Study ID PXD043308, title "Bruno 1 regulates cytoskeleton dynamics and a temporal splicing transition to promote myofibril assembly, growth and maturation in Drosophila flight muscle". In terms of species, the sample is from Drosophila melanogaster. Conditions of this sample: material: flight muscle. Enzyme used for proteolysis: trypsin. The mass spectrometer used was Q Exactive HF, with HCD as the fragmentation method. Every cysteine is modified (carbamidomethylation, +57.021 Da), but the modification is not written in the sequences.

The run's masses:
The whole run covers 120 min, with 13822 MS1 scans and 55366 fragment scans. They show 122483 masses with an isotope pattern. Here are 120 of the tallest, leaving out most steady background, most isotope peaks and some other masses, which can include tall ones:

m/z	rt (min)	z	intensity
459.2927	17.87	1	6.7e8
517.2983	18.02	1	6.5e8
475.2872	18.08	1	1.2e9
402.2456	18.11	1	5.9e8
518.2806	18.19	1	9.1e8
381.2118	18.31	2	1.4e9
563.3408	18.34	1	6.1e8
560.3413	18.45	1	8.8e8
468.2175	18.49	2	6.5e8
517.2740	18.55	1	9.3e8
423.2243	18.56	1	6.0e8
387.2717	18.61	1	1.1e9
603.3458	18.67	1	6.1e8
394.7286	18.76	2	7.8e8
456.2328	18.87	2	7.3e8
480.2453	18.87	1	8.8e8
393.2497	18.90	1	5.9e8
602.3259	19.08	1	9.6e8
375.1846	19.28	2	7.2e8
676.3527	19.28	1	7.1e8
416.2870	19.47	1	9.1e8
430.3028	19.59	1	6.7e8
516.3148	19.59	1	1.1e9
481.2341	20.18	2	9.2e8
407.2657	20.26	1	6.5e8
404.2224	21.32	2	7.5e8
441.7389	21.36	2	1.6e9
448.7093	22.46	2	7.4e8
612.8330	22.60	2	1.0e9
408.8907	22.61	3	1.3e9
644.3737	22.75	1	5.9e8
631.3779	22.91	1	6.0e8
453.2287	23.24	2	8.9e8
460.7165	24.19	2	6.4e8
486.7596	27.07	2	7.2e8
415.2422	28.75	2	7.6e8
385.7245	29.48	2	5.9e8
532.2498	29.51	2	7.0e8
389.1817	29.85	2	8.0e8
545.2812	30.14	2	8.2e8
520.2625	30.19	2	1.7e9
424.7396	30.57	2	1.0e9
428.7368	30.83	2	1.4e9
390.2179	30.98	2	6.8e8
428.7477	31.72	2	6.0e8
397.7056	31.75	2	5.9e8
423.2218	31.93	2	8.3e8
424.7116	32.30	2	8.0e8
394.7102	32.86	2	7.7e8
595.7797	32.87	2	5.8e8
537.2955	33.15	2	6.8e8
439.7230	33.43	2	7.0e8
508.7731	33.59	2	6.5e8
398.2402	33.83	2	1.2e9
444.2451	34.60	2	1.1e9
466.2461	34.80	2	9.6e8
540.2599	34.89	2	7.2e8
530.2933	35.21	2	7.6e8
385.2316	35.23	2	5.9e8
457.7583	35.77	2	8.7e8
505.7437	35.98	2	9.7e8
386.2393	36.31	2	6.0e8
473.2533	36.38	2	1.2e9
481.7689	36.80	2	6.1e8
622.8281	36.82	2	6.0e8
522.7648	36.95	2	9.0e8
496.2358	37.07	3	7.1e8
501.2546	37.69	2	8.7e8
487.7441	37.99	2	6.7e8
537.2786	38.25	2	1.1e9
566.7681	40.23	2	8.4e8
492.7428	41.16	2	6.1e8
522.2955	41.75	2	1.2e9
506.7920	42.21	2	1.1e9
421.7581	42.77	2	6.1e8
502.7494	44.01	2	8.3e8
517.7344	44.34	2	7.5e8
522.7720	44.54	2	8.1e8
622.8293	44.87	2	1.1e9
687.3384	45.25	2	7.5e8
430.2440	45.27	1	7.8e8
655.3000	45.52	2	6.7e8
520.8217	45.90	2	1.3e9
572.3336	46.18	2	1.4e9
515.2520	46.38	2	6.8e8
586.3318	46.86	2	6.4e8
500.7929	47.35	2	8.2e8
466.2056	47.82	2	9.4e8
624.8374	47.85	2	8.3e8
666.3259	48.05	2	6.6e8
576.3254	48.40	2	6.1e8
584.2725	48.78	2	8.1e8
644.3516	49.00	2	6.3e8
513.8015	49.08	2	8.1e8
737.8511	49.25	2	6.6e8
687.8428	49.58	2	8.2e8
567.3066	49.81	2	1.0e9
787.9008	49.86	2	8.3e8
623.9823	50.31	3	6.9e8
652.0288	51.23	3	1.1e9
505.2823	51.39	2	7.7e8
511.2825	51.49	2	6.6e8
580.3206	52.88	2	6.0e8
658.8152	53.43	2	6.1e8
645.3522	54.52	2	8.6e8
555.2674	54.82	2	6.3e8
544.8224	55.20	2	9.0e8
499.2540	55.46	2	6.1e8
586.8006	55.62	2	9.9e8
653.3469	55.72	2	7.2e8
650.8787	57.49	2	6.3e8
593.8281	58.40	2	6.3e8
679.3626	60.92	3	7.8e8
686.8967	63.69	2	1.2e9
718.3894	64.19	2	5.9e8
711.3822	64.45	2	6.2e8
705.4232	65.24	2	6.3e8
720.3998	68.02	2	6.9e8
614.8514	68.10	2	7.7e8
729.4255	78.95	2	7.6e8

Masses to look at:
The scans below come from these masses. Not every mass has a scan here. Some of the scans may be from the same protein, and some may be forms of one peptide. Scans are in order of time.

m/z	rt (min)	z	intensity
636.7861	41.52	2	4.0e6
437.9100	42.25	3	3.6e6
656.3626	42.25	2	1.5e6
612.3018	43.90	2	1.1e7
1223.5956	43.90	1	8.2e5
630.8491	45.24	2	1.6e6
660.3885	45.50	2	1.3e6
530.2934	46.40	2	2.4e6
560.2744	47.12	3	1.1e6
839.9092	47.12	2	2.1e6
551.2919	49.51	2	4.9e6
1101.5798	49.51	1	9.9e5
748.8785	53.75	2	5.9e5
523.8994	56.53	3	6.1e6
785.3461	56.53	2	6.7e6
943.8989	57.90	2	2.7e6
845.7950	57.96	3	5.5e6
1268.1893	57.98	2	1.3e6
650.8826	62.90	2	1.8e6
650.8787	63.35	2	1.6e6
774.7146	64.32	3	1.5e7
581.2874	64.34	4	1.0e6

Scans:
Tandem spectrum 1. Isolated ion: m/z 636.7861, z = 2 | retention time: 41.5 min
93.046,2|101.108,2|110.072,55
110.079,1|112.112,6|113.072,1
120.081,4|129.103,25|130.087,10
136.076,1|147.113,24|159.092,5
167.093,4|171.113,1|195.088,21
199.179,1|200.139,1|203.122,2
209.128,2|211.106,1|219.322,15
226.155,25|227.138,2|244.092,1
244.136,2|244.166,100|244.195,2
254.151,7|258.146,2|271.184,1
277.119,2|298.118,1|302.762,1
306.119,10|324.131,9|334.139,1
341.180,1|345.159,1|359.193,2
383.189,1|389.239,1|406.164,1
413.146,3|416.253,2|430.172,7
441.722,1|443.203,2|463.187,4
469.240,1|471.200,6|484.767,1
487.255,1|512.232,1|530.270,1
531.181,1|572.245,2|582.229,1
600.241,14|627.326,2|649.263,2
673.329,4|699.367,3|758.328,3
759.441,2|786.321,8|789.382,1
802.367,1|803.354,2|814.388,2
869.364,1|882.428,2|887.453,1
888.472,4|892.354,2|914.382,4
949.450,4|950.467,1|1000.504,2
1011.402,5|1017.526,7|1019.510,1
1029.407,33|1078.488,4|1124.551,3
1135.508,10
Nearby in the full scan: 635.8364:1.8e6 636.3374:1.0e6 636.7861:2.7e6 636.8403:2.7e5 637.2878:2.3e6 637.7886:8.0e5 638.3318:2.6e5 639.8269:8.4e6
Assigned peaks: 101.11 [Imm-K] | 110.07 [Imm-H] | 120.08 [Imm-F] | 129.10 [y1-H2O] | 130.09 [y1-NH3] | 147.11 [y1] | 159.09 [Imm-W] | 167.09 [a2] | 195.09 [b2] | 226.16 [y2-H2O] | 227.14 [y2-NH3] | 244.09 [internal-QD] | 244.17 [y2] | 277.12 [internal-EF] | 306.12 [b3-H2O] | 324.13 [b3] | 334.14 [internal-GEF] | 341.18 [y3-H2O] | 359.19 [y3] | 406.16 [internal-EFE] | 430.17 [internal-WQD] | 443.20 [a4] | 463.19 [internal-GEFE] | 469.24 [y4-H2O] | 471.20 [b4] | 487.26 [y4] | 572.25 [a5] | 582.23 [b5-H2O] | 600.24 [b5] | 673.33 [y5] | 758.33 [a6] | 786.32 [b6] | 802.37 [y6] | 914.38 [b7] | 949.45 [y7] | 1011.40 [b8-H2O] | 1029.41 [b8] | 1078.49 [y8] | 1135.51 [y9]
First choice: HGEFEWQDPK
How sure: secure, 99%
Also possible: -

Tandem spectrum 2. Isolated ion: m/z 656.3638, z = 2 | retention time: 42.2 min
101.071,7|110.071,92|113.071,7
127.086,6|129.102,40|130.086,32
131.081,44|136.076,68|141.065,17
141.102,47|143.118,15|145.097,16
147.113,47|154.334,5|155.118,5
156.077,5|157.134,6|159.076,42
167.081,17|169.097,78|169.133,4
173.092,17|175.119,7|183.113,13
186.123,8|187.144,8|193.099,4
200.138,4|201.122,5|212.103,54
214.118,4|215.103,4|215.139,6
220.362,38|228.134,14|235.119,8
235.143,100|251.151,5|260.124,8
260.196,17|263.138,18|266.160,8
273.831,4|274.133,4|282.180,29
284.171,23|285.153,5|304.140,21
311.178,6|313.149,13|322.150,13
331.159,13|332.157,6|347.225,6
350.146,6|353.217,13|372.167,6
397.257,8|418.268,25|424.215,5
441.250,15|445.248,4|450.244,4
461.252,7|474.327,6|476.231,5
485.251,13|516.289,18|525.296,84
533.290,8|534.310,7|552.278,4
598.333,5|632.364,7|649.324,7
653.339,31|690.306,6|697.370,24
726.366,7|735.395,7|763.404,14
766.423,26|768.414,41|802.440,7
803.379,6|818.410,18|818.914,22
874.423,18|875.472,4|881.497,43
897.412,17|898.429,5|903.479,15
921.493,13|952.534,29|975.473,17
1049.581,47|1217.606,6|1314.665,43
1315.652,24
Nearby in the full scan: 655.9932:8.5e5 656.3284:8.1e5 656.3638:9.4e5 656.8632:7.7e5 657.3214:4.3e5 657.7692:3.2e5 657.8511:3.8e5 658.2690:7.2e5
Assigned peaks: 110.07 [Imm-H] | 129.10 [y1-H2O] | 130.09 [y1-NH3] | 136.08 [Imm-Y] | 147.11 [y1] | 235.14 [a2] | 263.14 [b2] | 266.16 [y2-H2O] | 282.18 [internal-PAL] | 284.17 [y2] | 353.22 [internal-PALA] | 372.17 [internal-AYH] | 397.26 [y3] | 441.25 [y7 2+] | 485.25 [internal-LAYH] | 525.30 [y9 2+] | 534.31 [y4] | 653.34 [internal-PALAYH] | 697.37 [y5] | 768.41 [y6] | 881.50 [y7] | 952.53 [y8] | 1049.58 [y9]
First choice: YVPALAYHIHK
How sure: secure, 99%
Also possible: -

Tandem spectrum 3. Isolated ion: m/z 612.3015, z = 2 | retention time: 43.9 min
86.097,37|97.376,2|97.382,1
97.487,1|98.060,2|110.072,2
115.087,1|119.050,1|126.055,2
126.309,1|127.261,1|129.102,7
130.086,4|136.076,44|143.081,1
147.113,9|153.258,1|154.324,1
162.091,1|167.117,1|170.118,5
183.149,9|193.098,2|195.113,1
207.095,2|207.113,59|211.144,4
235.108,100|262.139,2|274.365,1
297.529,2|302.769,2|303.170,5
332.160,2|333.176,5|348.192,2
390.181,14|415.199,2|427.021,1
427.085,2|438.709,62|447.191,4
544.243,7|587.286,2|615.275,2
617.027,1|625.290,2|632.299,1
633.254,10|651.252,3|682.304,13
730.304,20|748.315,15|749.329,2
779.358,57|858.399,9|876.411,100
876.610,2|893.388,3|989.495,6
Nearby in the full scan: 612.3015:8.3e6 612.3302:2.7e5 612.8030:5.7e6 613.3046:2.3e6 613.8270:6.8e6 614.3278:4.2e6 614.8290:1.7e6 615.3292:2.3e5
Assigned peaks: 86.10 [Imm-L/I] | 129.10 [y1-H2O] | 130.09 [y1-NH3] | 136.08 [Imm-Y] | 147.11 [y1] | 167.12 [internal-PP-CO] | 183.15 [internal-LP-CO] | 195.11 [internal-PP] | 207.11 [a2] | 211.14 [internal-LP] | 235.11 [b2] | 262.14 [y2] | 333.18 [y3] | 348.19 [b3] | 390.18 [y7 2+] | 415.20 [internal-PPGY] | 438.71 [y8 2+] | 447.19 [internal-PGYE] | 544.24 [internal-PPGYE] | 615.28 [internal-PPGYEA] | 633.25 [internal-PGYEAD] | 682.30 [y6] | 779.36 [y7] | 858.40 [y8-H2O] | 876.41 [y8] | 989.50 [y9]
First choice: YALPPGYEADK
How sure: secure, 99%
Also possible: -

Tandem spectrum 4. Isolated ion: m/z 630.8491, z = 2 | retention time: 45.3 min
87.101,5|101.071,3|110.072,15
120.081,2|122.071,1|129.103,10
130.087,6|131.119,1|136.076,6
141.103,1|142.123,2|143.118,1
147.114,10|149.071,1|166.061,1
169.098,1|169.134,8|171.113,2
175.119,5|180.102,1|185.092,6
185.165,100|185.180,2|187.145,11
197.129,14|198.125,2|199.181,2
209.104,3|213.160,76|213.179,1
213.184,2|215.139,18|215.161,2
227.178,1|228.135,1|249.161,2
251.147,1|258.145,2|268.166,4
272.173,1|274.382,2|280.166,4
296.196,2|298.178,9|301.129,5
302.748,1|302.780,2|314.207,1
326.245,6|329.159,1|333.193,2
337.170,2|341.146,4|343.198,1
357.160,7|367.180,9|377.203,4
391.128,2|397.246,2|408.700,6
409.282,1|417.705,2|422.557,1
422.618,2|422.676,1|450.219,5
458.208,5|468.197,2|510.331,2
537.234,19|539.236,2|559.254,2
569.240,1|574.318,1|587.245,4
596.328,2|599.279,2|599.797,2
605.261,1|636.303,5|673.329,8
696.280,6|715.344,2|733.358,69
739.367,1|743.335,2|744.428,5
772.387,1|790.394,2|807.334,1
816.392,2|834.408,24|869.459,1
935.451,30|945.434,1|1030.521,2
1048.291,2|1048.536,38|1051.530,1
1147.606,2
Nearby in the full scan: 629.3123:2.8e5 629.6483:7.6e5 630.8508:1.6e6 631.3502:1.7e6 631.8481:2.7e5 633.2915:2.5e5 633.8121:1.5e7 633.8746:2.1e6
Assigned peaks: 129.10 [y1-H2O] | 130.09 [y1-NH3] | 147.11 [y1] | 169.13 [internal-PV-CO] | 185.17 [a2] | 187.15 [internal-LT-CO] | 197.13 [internal-PV] | 213.16 [b2] | 215.14 [internal-LT] | 258.15 [y2-H2O] | 280.17 [internal-TPV-H2O] | 296.20 [internal-VLT-H2O] | 298.18 [internal-TPV] | 314.21 [internal-VLT] | 326.25 [b3] | 357.16 [internal-PVC] | 367.18 [y6 2+] | 377.20 [y3] | 391.13 [internal-CTE] | 408.70 [y7-H2O 2+] | 409.28 [b4-H2O] | 417.71 [y7 2+] | 458.21 [internal-TPVC] | 510.33 [b5-H2O] | 537.23 [y4] | 636.30 [y5] | 715.34 [y6-H2O] | 733.36 [y6] | 816.39 [y7-H2O] | 834.41 [y7] | 935.45 [y8] | 1030.52 [y9-H2O] | 1048.54 [y9] | 1147.61 [y10]
First choice: IVLTTPVCTEK
How sure: secure, 99%
Also possible: -

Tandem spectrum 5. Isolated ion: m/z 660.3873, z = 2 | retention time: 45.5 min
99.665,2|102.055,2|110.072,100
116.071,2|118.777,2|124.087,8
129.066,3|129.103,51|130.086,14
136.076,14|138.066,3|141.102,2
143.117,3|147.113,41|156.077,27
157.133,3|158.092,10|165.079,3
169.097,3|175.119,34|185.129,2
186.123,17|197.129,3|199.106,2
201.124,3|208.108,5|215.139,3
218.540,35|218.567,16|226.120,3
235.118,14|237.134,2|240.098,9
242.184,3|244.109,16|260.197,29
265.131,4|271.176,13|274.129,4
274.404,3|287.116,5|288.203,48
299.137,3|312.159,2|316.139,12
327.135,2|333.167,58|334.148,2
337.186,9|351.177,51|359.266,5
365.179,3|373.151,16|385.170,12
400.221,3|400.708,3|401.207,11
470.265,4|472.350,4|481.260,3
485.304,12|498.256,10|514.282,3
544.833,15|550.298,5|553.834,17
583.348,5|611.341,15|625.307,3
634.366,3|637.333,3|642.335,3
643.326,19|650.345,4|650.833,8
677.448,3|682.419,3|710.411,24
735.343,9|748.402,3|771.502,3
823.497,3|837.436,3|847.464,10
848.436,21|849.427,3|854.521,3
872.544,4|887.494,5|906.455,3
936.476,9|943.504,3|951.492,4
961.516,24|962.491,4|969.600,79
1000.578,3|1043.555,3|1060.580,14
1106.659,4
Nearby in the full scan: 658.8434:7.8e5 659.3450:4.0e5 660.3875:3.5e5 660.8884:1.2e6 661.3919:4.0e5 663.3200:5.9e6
Assigned peaks: 102.06 [Imm-E] | 110.07 [Imm-H] | 129.10 [y1-H2O] | 130.09 [y1-NH3] | 147.11 [y1] | 186.12 [a2] | 199.11 [internal-PT] | 235.12 [internal-HP] | 237.13 [internal-VH] | 260.20 [y2] | 333.17 [b3-H2O] | 334.15 [b3-NH3] | 351.18 [b3] | 359.27 [y3] | 385.17 [internal-PTGE] | 401.21 [internal-TGEI] | 472.35 [y4] | 481.26 [b9 2+] | 485.30 [y9 2+] | 498.26 [internal-PTGEI] | 544.83 [y10-H2O 2+] | 553.83 [y10 2+] | 611.34 [internal-PTGEIL] | 735.34 [b7] | 771.50 [y7] | 848.44 [b8] | 872.54 [y8] | 943.50 [b9-H2O] | 961.52 [b9] | 969.60 [y9] | 1043.56 [b10-NH3] | 1060.58 [b10] | 1106.66 [y10]
First choice: NVHPTGEILVLK
How sure: secure, 99%
Also possible: -

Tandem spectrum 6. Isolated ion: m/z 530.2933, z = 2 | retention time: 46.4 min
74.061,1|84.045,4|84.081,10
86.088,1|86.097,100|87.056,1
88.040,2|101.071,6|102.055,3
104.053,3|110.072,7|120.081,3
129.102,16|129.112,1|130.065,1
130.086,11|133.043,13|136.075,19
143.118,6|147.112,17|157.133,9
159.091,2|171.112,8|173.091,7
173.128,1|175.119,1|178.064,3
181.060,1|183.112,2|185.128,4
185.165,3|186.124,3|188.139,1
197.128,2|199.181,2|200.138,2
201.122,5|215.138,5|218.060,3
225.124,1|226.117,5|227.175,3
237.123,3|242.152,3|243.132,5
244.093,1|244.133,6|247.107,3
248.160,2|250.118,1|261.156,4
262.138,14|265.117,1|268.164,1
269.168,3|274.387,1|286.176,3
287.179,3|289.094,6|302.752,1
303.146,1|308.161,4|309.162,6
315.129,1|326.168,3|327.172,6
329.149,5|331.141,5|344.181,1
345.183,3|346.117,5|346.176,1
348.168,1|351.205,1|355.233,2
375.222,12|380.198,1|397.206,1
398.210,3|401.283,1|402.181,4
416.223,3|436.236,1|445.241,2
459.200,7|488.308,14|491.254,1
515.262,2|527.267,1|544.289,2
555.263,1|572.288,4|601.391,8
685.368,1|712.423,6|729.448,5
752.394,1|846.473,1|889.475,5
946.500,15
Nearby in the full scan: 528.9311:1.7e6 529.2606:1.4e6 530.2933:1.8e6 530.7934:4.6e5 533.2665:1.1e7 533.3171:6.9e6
Assigned peaks: 84.05 [Imm-Q-NH3] | 84.08 [Imm-K-NH3] | 86.10 [Imm-L/I] | 88.04 [Imm-D] | 101.07 [Imm-Q] | 129.10 [y1-H2O] | 130.09 [y1-NH3] | 133.04 [Imm-C(cam)] | 143.12 [a2] | 147.11 [y1] | 171.11 [b2] | 199.18 [internal-IL-CO] | 218.06 [internal-GC] | 227.18 [internal-IL] | 262.14 [y2] | 289.09 [internal-CQ] | 303.15 [a3] | 331.14 [b3] | 346.12 [internal-GCQ] | 355.23 [internal-QIL] | 375.22 [y3] | 402.18 [internal-CQI] | 436.24 [y7-H2O 2+] | 445.24 [y7 2+] | 459.20 [b4] | 488.31 [y4] | 515.26 [internal-CQIL] | 544.29 [a5] | 555.26 [b5-NH3] | 572.29 [b5] | 601.39 [y5] | 685.37 [b6] | 712.42 [y6-NH3] | 729.45 [y6] | 889.48 [y7] | 946.50 [y8]
First choice: LGCQILLDK
How sure: probable, 90%
Also possible: -

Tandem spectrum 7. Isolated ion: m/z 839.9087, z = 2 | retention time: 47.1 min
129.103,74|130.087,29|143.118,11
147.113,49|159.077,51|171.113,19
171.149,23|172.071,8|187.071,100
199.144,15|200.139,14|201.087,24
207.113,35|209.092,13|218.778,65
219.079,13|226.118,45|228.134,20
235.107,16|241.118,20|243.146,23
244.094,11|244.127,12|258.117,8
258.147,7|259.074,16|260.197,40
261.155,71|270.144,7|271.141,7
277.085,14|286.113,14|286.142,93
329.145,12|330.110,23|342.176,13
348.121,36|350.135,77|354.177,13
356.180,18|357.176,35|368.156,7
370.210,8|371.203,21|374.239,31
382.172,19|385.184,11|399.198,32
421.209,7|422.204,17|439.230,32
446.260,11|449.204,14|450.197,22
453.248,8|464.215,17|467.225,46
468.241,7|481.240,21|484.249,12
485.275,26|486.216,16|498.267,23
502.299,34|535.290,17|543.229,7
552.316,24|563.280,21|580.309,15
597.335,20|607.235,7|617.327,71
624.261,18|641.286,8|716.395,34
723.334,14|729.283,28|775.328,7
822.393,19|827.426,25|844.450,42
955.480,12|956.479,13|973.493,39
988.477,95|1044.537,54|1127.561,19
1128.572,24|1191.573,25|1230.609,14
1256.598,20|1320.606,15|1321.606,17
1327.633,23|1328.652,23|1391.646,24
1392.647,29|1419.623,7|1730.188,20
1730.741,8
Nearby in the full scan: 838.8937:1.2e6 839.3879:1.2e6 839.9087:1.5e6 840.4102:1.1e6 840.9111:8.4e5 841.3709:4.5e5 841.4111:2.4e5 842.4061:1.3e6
Assigned peaks: 129.10 [y1-H2O] | 130.09 [y1-NH3] | 147.11 [y1] | 207.11 [a2] | 235.11 [b2] | 260.20 [y2] | 350.14 [b3] | 421.21 [a4] | 446.26 [y4] | 449.20 [b4] | 988.48 [y9] | 1230.61 [y11] | 1419.62 [b13]
First choice: SFDVNKPGCEVADLK
How sure: secure, 99%
Also possible: -

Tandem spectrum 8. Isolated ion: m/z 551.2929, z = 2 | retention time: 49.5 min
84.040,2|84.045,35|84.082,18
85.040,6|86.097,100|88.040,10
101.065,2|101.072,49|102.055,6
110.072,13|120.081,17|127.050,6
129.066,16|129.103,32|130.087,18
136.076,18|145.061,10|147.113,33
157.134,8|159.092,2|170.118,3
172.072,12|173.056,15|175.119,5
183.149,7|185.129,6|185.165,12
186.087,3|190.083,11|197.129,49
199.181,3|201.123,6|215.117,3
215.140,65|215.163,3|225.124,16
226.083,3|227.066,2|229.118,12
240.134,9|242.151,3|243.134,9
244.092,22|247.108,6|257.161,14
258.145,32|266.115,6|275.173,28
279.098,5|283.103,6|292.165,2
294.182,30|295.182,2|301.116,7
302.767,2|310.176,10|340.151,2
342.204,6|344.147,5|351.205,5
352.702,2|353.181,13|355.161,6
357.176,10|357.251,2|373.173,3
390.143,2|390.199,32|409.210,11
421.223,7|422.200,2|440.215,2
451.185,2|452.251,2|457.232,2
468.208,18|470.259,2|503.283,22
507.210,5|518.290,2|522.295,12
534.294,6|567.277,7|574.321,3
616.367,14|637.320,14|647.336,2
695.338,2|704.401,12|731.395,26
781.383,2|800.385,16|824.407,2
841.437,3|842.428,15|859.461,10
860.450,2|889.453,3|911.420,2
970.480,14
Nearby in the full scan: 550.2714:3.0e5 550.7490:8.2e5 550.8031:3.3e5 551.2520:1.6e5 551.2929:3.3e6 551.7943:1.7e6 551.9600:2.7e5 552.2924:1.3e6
Assigned peaks: 84.05 [Imm-E-H2O] | 84.08 [Imm-K-NH3] | 86.10 [Imm-L/I] | 88.04 [Imm-D] | 101.07 [Imm-Q] | 102.06 [a1] | 129.10 [y1-H2O] | 130.09 [y1-NH3] | 147.11 [y1] | 201.12 [internal-DL-CO] | 215.14 [a2] | 225.12 [b2-H2O] | 229.12 [internal-DL] | 242.15 [internal-IQ] | 243.13 [b2] | 244.09 [internal-QD] | 257.16 [y2-H2O] | 258.15 [y2-NH3] | 275.17 [y2] | 342.20 [internal-DLL] | 353.18 [b3-H2O] | 357.18 [internal-IQD] | 373.17 [y3-NH3] | 390.20 [y3] | 421.22 [y7-H2O 2+] | 457.23 [internal-DLLD] | 468.21 [b4-H2O] | 470.26 [internal-IQDL] | 503.28 [y4] | 616.37 [y5] | 731.40 [y6] | 841.44 [y7-H2O] | 842.43 [y7-NH3] | 859.46 [y7]
First choice: EIQDLLDQK
How sure: secure, 99%
Also possible: -
Likely interfering peptide: DGQYDLDFK [z=2] - 173.06 [b2] | 294.18 [y2] | 301.12 [b3] | 409.21 [y3] | 522.30 [y4] | 637.32 [y5] | 800.39 [y6]

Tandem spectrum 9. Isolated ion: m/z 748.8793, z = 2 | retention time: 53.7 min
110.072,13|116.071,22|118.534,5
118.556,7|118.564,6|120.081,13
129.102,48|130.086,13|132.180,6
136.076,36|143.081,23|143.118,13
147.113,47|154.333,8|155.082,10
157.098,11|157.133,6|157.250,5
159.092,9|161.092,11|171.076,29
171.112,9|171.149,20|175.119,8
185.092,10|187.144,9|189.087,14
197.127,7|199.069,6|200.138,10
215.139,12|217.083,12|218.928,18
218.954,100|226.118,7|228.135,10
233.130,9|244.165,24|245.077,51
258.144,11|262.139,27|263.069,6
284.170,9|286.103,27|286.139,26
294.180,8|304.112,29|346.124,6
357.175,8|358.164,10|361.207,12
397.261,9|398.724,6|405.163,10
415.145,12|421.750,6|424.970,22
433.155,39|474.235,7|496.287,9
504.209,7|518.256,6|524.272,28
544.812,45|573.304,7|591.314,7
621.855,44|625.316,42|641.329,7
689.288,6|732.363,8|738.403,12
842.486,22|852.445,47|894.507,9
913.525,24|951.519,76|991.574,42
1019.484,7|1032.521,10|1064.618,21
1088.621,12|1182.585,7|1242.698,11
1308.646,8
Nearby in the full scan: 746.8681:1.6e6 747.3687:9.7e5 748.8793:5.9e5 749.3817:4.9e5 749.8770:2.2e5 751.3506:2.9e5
Assigned peaks: 129.10 [y1-H2O] | 130.09 [y1-NH3] | 136.08 [Imm-Y] | 147.11 [y1] | 161.09 [a2] | 171.08 [b2-H2O] | 189.09 [b2] | 262.14 [y2] | 286.10 [b3-H2O] | 304.11 [b3] | 346.12 [internal-TDE] | 361.21 [y3] | 405.16 [a4] | 415.15 [b4-H2O] | 433.16 [b4] | 524.27 [y4] | 625.32 [y5] | 738.40 [y6] | 852.45 [y7] | 951.52 [y8] | 1308.65 [y11]
First choice: STDEIVNITYVDK
How sure: secure, 99%
Also possible: -

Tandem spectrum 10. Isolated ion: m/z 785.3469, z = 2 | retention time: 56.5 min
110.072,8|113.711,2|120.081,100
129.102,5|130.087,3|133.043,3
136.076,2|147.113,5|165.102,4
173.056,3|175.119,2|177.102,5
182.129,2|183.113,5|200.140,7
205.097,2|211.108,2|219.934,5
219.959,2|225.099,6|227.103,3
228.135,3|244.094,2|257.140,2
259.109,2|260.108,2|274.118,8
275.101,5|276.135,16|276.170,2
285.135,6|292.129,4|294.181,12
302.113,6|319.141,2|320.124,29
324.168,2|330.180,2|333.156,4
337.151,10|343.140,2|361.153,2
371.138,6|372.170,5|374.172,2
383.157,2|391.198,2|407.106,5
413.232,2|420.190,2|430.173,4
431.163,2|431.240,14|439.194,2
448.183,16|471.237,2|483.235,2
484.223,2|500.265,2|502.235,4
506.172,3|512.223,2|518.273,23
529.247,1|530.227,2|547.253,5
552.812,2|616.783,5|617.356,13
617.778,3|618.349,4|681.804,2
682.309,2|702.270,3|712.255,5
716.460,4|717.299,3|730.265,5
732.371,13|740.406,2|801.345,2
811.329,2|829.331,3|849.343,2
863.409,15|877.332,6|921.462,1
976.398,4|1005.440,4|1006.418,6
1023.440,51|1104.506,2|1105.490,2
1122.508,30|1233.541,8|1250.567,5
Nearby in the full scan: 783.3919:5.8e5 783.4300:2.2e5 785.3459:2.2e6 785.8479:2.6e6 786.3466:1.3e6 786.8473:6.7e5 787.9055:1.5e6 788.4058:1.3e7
Assigned peaks: 110.07 [Imm-H] | 120.08 [Imm-F] | 129.10 [y1-H2O] | 130.09 [y1-NH3] | 133.04 [Imm-C(cam)] | 147.11 [y1] | 173.06 [b2] | 177.10 [internal-GF-CO] | 200.14 [internal-QV-CO] | 205.10 [internal-GF] | 225.10 [internal-SH] | 228.14 [internal-QV] | 257.14 [internal-HF-CO] | 260.11 [internal-VC] | 276.14 [internal-FQ] | 276.17 [y2-H2O] | 285.14 [internal-HF] | 292.13 [a3] | 294.18 [y2] | 302.11 [b3-H2O] | 320.12 [b3] | 324.17 [internal-VSH] | 333.16 [internal-GFQ] | 407.11 [internal-CMD] | 413.23 [y3-H2O] | 420.19 [a4] | 430.17 [b4-H2O] | 431.24 [y3] | 439.19 [internal-DVSH] | 448.18 [b4] | 471.24 [internal-VSHF] | 500.27 [y4-H2O] | 506.17 [internal-VCMD] | 512.22 [y8 2+] | 518.27 [y4] | 529.25 [b5-H2O] | 530.23 [b5-NH3] | 547.25 [b5] | 616.78 [y10-H2O 2+] | 732.37 [y6] | 863.41 [y7] | 1006.42 [y8-NH3] | 1023.44 [y8] | 1104.51 [y9-H2O] | 1105.49 [y9-NH3] | 1122.51 [y9] | 1233.54 [y10-NH3] | 1250.57 [y10]
First choice: DGFQVCMDVSHFK
How sure: secure, 99%
Also possible: -

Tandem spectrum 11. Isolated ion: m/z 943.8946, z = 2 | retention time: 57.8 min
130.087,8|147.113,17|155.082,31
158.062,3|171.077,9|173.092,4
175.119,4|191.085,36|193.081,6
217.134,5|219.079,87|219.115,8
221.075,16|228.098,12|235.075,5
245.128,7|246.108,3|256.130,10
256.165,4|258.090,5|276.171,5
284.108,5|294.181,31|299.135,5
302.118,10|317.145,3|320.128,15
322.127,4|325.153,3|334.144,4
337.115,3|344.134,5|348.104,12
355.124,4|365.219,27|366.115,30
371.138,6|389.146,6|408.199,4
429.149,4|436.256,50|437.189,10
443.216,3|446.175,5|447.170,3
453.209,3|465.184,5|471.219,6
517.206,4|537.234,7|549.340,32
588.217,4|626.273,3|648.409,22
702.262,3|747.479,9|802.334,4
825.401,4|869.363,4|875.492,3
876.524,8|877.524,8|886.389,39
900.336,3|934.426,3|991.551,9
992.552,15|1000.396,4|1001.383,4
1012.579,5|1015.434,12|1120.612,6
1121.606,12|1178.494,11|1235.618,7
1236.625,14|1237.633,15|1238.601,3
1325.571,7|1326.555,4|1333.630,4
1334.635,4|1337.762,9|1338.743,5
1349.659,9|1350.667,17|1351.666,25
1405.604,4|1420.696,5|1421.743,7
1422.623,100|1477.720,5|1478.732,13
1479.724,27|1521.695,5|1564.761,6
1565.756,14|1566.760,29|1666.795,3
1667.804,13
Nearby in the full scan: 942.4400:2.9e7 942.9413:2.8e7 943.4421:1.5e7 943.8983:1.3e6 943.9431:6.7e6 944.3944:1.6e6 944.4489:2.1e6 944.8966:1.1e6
Assigned peaks: 175.12 [y1] | 191.09 [a2] | 219.08 [b2] | 302.12 [b3-CH4SO] | 334.14 [internal-SM[+15.9949]V] | 348.10 [b3-H2O] | 366.12 [b3] | 437.19 [a4] | 447.17 [b4-H2O] | 465.18 [b4] | 537.23 [internal-PFYE] | 626.27 [y4] | 869.36 [y6-NH3] | 886.39 [y6] | 1015.43 [y7] | 1178.49 [y8] | 1325.57 [y9] | 1405.60 [y10-NH3] | 1422.62 [y10] | 1521.70 [y11]
First choice: MSM[+15.9949]VPFYEPYYCQR
How sure: uncertain, 55%
Also possible: M[+15.9949]SMVPFYEPYYCQR [outside chance, 35%]
Same sequence; the site is what is uncertain.
Likely interfering peptide: M[+15.9949]ATSGANDEDEVVIAAFK [z=2] - 147.11 [y1] | 294.18 [y2] | 320.13 [b3] | 365.22 [y3] | 436.26 [y4] | 549.34 [y5] | 648.41 [y6] | 747.48 [y7] | 876.52 [y8] | 991.55 [y9] | 1235.62 [y11] | 1349.66 [y12] | 1420.70 [y13] | 1477.72 [y14] | 1564.76 [y15]

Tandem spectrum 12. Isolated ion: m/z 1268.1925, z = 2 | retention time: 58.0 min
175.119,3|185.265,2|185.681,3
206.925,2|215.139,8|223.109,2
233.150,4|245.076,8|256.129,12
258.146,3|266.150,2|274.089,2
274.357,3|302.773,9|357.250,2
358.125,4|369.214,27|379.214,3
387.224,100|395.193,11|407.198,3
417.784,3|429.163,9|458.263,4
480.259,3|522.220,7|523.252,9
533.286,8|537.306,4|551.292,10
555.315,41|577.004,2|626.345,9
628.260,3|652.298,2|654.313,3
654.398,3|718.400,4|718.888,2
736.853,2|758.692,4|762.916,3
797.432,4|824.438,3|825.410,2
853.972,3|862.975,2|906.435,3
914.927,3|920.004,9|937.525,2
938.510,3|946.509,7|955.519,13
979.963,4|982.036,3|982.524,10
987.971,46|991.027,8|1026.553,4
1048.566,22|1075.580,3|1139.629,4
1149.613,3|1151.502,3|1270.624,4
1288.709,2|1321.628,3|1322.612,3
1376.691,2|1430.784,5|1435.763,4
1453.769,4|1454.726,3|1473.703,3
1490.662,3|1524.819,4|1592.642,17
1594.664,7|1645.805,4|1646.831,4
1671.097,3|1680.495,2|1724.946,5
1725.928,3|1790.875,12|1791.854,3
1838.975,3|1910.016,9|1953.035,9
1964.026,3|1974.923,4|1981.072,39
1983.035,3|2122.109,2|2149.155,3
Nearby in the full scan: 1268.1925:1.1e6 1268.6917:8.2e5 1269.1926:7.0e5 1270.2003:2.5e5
Assigned peaks: 215.14 [y2-H2O] | 233.15 [y2] | 256.13 [internal-PGT] | 258.15 [internal-SVA] | 266.15 [internal-PAP] | 369.21 [y4-H2O] | 379.21 [b4] | 387.22 [y4] | 458.26 [y5] | 480.26 [b5] | 533.29 [b6-H2O] | 537.31 [y6-H2O] | 551.29 [b6] | 555.32 [y6] | 626.35 [y7] | 718.40 [b15-H2O 2+] | 718.89 [b15-NH3 2+] | 762.92 [b16 2+] | 797.43 [b17-H2O 2+] | 853.97 [b18-H2O 2+] | 862.98 [b18 2+] | 920.00 [b19 2+] | 946.51 [b20-H2O 2+] | 955.52 [b20 2+] | 982.04 [b21-H2O 2+] | 982.52 [b21-NH3 2+] | 991.03 [b21 2+] | 1026.55 [b11] | 1139.63 [b12] | 1435.76 [b15-H2O] | 1453.77 [b15] | 1524.82 [b16] | 1724.95 [b18] | 1838.98 [b19] | 1910.02 [b20] | 1964.03 [b21-NH3] | 1981.07 [b21] | 2149.16 [b23]
First choice: GAIHTAPLAGHIQSVASINAAPAPGTL
How sure: secure, 99%
Also possible: -

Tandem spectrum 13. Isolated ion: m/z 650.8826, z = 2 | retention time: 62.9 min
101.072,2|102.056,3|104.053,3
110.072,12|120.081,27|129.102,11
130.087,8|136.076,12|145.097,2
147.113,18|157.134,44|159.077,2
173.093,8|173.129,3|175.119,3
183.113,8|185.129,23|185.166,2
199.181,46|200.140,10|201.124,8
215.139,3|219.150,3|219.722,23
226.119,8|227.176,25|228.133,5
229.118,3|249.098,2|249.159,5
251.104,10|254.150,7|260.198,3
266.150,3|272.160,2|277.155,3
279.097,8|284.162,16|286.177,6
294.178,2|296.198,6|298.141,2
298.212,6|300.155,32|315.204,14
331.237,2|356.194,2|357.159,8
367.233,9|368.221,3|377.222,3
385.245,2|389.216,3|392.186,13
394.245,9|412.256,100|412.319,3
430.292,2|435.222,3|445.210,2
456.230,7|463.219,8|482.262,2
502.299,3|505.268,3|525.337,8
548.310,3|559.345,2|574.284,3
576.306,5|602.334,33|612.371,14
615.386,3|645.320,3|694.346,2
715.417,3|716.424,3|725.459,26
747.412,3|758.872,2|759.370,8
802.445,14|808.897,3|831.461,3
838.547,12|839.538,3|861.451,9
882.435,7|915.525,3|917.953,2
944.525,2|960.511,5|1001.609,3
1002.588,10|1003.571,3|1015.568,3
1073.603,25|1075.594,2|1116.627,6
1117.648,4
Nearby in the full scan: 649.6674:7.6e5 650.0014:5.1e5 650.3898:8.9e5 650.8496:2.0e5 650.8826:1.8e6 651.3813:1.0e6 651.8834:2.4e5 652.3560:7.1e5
Assigned peaks: 129.10 [y1-H2O] | 130.09 [y1-NH3] | 136.08 [Imm-Y] | 147.11 [y1] | 157.13 [a2] | 185.13 [b2] | 200.14 [y2-H2O] | 201.12 [y2-NH3] | 266.15 [internal-PPA] | 272.16 [a3] | 300.16 [b3] | 315.20 [y3] | 394.25 [y4-H2O] | 412.26 [y4] | 435.22 [a4] | 445.21 [b4-H2O] | 463.22 [b4] | 505.27 [internal-LDYL] | 525.34 [y5] | 548.31 [a5] | 576.31 [b5] | 612.37 [y6] | 725.46 [y7] | 838.55 [y8] | 1001.61 [y9] | 1116.63 [y10]
First choice: ALDYLLSLPPAK
How sure: secure, 99%
Also possible: -
Likely interfering peptide: QVLVNGMLDALK [z=2] - 228.13 [b2] | 260.20 [y2] | 331.24 [y3] | 559.35 [y5] | 747.41 [y7] | 861.45 [y8] | 1073.60 [y10]

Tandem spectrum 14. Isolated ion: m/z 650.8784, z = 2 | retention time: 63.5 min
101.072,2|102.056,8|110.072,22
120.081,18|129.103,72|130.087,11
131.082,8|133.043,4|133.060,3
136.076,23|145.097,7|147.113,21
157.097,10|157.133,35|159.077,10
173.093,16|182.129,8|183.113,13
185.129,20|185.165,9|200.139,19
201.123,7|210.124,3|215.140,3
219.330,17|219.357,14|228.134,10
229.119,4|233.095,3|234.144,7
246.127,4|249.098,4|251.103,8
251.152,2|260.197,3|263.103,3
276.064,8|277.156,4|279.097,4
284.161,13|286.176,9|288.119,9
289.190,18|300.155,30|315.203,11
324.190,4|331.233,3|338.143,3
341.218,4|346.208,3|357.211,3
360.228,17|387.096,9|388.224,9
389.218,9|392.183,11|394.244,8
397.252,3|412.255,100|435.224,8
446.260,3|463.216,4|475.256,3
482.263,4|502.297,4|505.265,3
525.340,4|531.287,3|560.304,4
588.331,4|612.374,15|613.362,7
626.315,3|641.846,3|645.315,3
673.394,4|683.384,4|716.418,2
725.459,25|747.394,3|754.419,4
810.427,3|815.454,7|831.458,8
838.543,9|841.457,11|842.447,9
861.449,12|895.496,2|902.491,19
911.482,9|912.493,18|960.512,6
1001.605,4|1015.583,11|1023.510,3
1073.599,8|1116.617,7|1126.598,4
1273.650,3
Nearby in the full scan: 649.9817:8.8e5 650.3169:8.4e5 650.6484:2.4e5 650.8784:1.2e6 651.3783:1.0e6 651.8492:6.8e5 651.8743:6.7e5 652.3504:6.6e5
The same precursor as scan 13. Shared peaks include scan 13's y3, y4, y5, y6, y7, y8, y9 and y10.
Assigned peaks: 129.10 [y1-H2O] | 130.09 [y1-NH3] | 136.08 [Imm-Y] | 147.11 [y1] | 157.13 [a2] | 185.13 [b2] | 200.14 [y2-H2O] | 201.12 [y2-NH3] | 300.16 [b3] | 315.20 [y3] | 392.18 [internal-LDY] | 394.24 [y4-H2O] | 412.26 [y4] | 435.22 [a4] | 463.22 [b4] | 505.27 [internal-LDYL] | 525.34 [y5] | 612.37 [y6] | 725.46 [y7] | 838.54 [y8] | 1001.61 [y9] | 1116.62 [y10]
First choice: ALDYLLSLPPAK
How sure: secure, 99%
Also possible: -
Likely interfering peptide: QVLVNGMLDALK [z=2] - 228.13 [b2] | 260.20 [y2] | 331.23 [y3] | 341.22 [b3] | 446.26 [y4] | 861.45 [y8] | 1073.60 [y10]

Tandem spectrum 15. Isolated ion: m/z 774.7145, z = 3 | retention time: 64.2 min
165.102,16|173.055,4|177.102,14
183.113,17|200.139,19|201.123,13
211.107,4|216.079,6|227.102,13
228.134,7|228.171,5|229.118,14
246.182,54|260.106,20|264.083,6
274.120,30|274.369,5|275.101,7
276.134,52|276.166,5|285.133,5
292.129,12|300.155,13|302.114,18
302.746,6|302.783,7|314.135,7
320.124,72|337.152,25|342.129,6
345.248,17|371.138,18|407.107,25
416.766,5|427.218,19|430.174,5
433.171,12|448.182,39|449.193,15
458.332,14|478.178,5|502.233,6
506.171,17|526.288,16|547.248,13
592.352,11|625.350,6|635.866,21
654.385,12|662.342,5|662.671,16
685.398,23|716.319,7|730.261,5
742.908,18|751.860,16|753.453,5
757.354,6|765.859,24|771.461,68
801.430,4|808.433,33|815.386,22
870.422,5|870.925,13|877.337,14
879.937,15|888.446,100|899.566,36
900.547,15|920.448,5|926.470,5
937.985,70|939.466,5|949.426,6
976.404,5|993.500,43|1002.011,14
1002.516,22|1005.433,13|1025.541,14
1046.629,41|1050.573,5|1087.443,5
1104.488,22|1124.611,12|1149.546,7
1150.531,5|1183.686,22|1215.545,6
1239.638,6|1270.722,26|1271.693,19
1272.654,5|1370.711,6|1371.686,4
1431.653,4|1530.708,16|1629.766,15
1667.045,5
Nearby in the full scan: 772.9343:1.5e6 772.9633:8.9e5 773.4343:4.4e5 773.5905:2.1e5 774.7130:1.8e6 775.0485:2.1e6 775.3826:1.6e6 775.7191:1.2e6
Against scan 10, this peptide measures about 752.44 Da heavier. Shared peaks include scan 10's b2, b3, b4 and b5. Moved by the same mass, divided by the ion's charge: scan 10's y1 to 899.57 (y8 here), y2 to 1046.63 (y9 here), y3 to 1183.69 (y10 here), y4 to 1270.72 (y11 here), y8 2+ to 888.45 (y15 2+ here).
Assigned peaks: 173.06 [b2] | 200.14 [internal-QV-CO] | 228.13 [internal-QV] | 228.17 [y2-H2O] | 246.18 [y2] | 260.11 [internal-VC] | 276.13 [internal-FQ] | 285.13 [internal-HF] | 292.13 [a3] | 302.11 [b3-H2O] | 314.14 [internal-PSE] | 320.12 [b3] | 345.25 [y3] | 407.11 [internal-CMD] | 427.22 [internal-PSEL] | 430.17 [b4-H2O] | 448.18 [b4] | 458.33 [y4] | 506.17 [internal-VCMD] | 526.29 [internal-PSELV] | 547.25 [b5] | 592.35 [y10 2+] | 635.87 [y11 2+] | 685.40 [y12 2+] | 742.91 [y13 2+] | 753.45 [y7-H2O] | 771.46 [y7] | 808.43 [y14 2+] | 879.94 [y15-NH3 2+] | 888.45 [y15 2+] | 899.57 [y8] | 937.99 [y16 2+] | 993.50 [y17-NH3 2+] | 1002.01 [y17 2+] | 1002.52 [y17 2+ isotope] | 1046.63 [y9] | 1183.69 [y10] | 1270.72 [y11]
First choice: DGFQVCMDVSHFKPSELVVK
How sure: secure, 99%
Also possible: -

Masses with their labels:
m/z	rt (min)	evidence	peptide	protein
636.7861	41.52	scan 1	HGEFEWQDPK	Fdx1
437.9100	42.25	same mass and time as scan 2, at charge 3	YVPALAYHIHK	Carboxypeptidase (Q9VDT5)
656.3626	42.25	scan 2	YVPALAYHIHK	Carboxypeptidase (Q9VDT5)
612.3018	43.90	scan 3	YALPPGYEADK	Hsp23
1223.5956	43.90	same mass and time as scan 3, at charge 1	YALPPGYEADK	Hsp23
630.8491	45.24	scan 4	IVLTTPVCTEK	eIF2gamma
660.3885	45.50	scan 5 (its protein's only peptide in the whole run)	NVHPTGEILVLK	LD44814p (Q8MQQ5) (rests on one peptide)
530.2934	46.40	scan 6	LGCQILLDK	Fdx1
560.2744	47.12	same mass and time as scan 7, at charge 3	SFDVNKPGCEVADLK	eIF2gamma
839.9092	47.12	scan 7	SFDVNKPGCEVADLK	eIF2gamma
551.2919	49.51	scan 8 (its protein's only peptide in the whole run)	EIQDLLDQK	GH02741p2 (B7YZN6) (rests on one peptide)
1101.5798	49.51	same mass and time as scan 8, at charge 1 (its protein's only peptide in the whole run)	EIQDLLDQK	GH02741p2 (B7YZN6) (rests on one peptide)
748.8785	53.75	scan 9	STDEIVNITYVDK	Fdx1
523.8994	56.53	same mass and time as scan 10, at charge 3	DGFQVCMDVSHFK	Hsp23
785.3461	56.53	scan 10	DGFQVCMDVSHFK	Hsp23
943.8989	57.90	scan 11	MSM[+15.9949]VPFYEPYYCQR (site uncertain)	Hsp23
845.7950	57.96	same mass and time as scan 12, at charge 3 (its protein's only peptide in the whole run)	GAIHTAPLAGHIQSVASINAAPAPGTL	Acp1 (rests on one peptide)
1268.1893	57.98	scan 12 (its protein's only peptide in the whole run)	GAIHTAPLAGHIQSVASINAAPAPGTL	Acp1 (rests on one peptide)
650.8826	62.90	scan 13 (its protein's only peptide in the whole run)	ALDYLLSLPPAK	Cpr49Ae (rests on one peptide)
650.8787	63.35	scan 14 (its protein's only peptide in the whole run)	ALDYLLSLPPAK	Cpr49Ae (rests on one peptide)
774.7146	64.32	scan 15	DGFQVCMDVSHFKPSELVVK	Hsp23
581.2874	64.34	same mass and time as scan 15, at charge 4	DGFQVCMDVSHFKPSELVVK	Hsp23

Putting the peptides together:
- Scans 1, 6 and 9: 3 peptides of Adrenodoxin-like protein 1, mitochondrial (Fdx1, P37193). These scans cover residues 42-64 and 138-146 of its 172 residues.
- Scans 3, 10, 11 and 15: 4 peptides of Heat shock protein 23 (Hsp23, P02516). These scans cover residues 17-30, 69-88 and 118-128 of its 186 residues.
- Scans 4 and 7: 2 peptides of Eukaryotic translation initiation factor 2 subunit 3 (eIF2gamma, Q24208). These scans cover residues 260-274 and 426-436 of its 475 residues.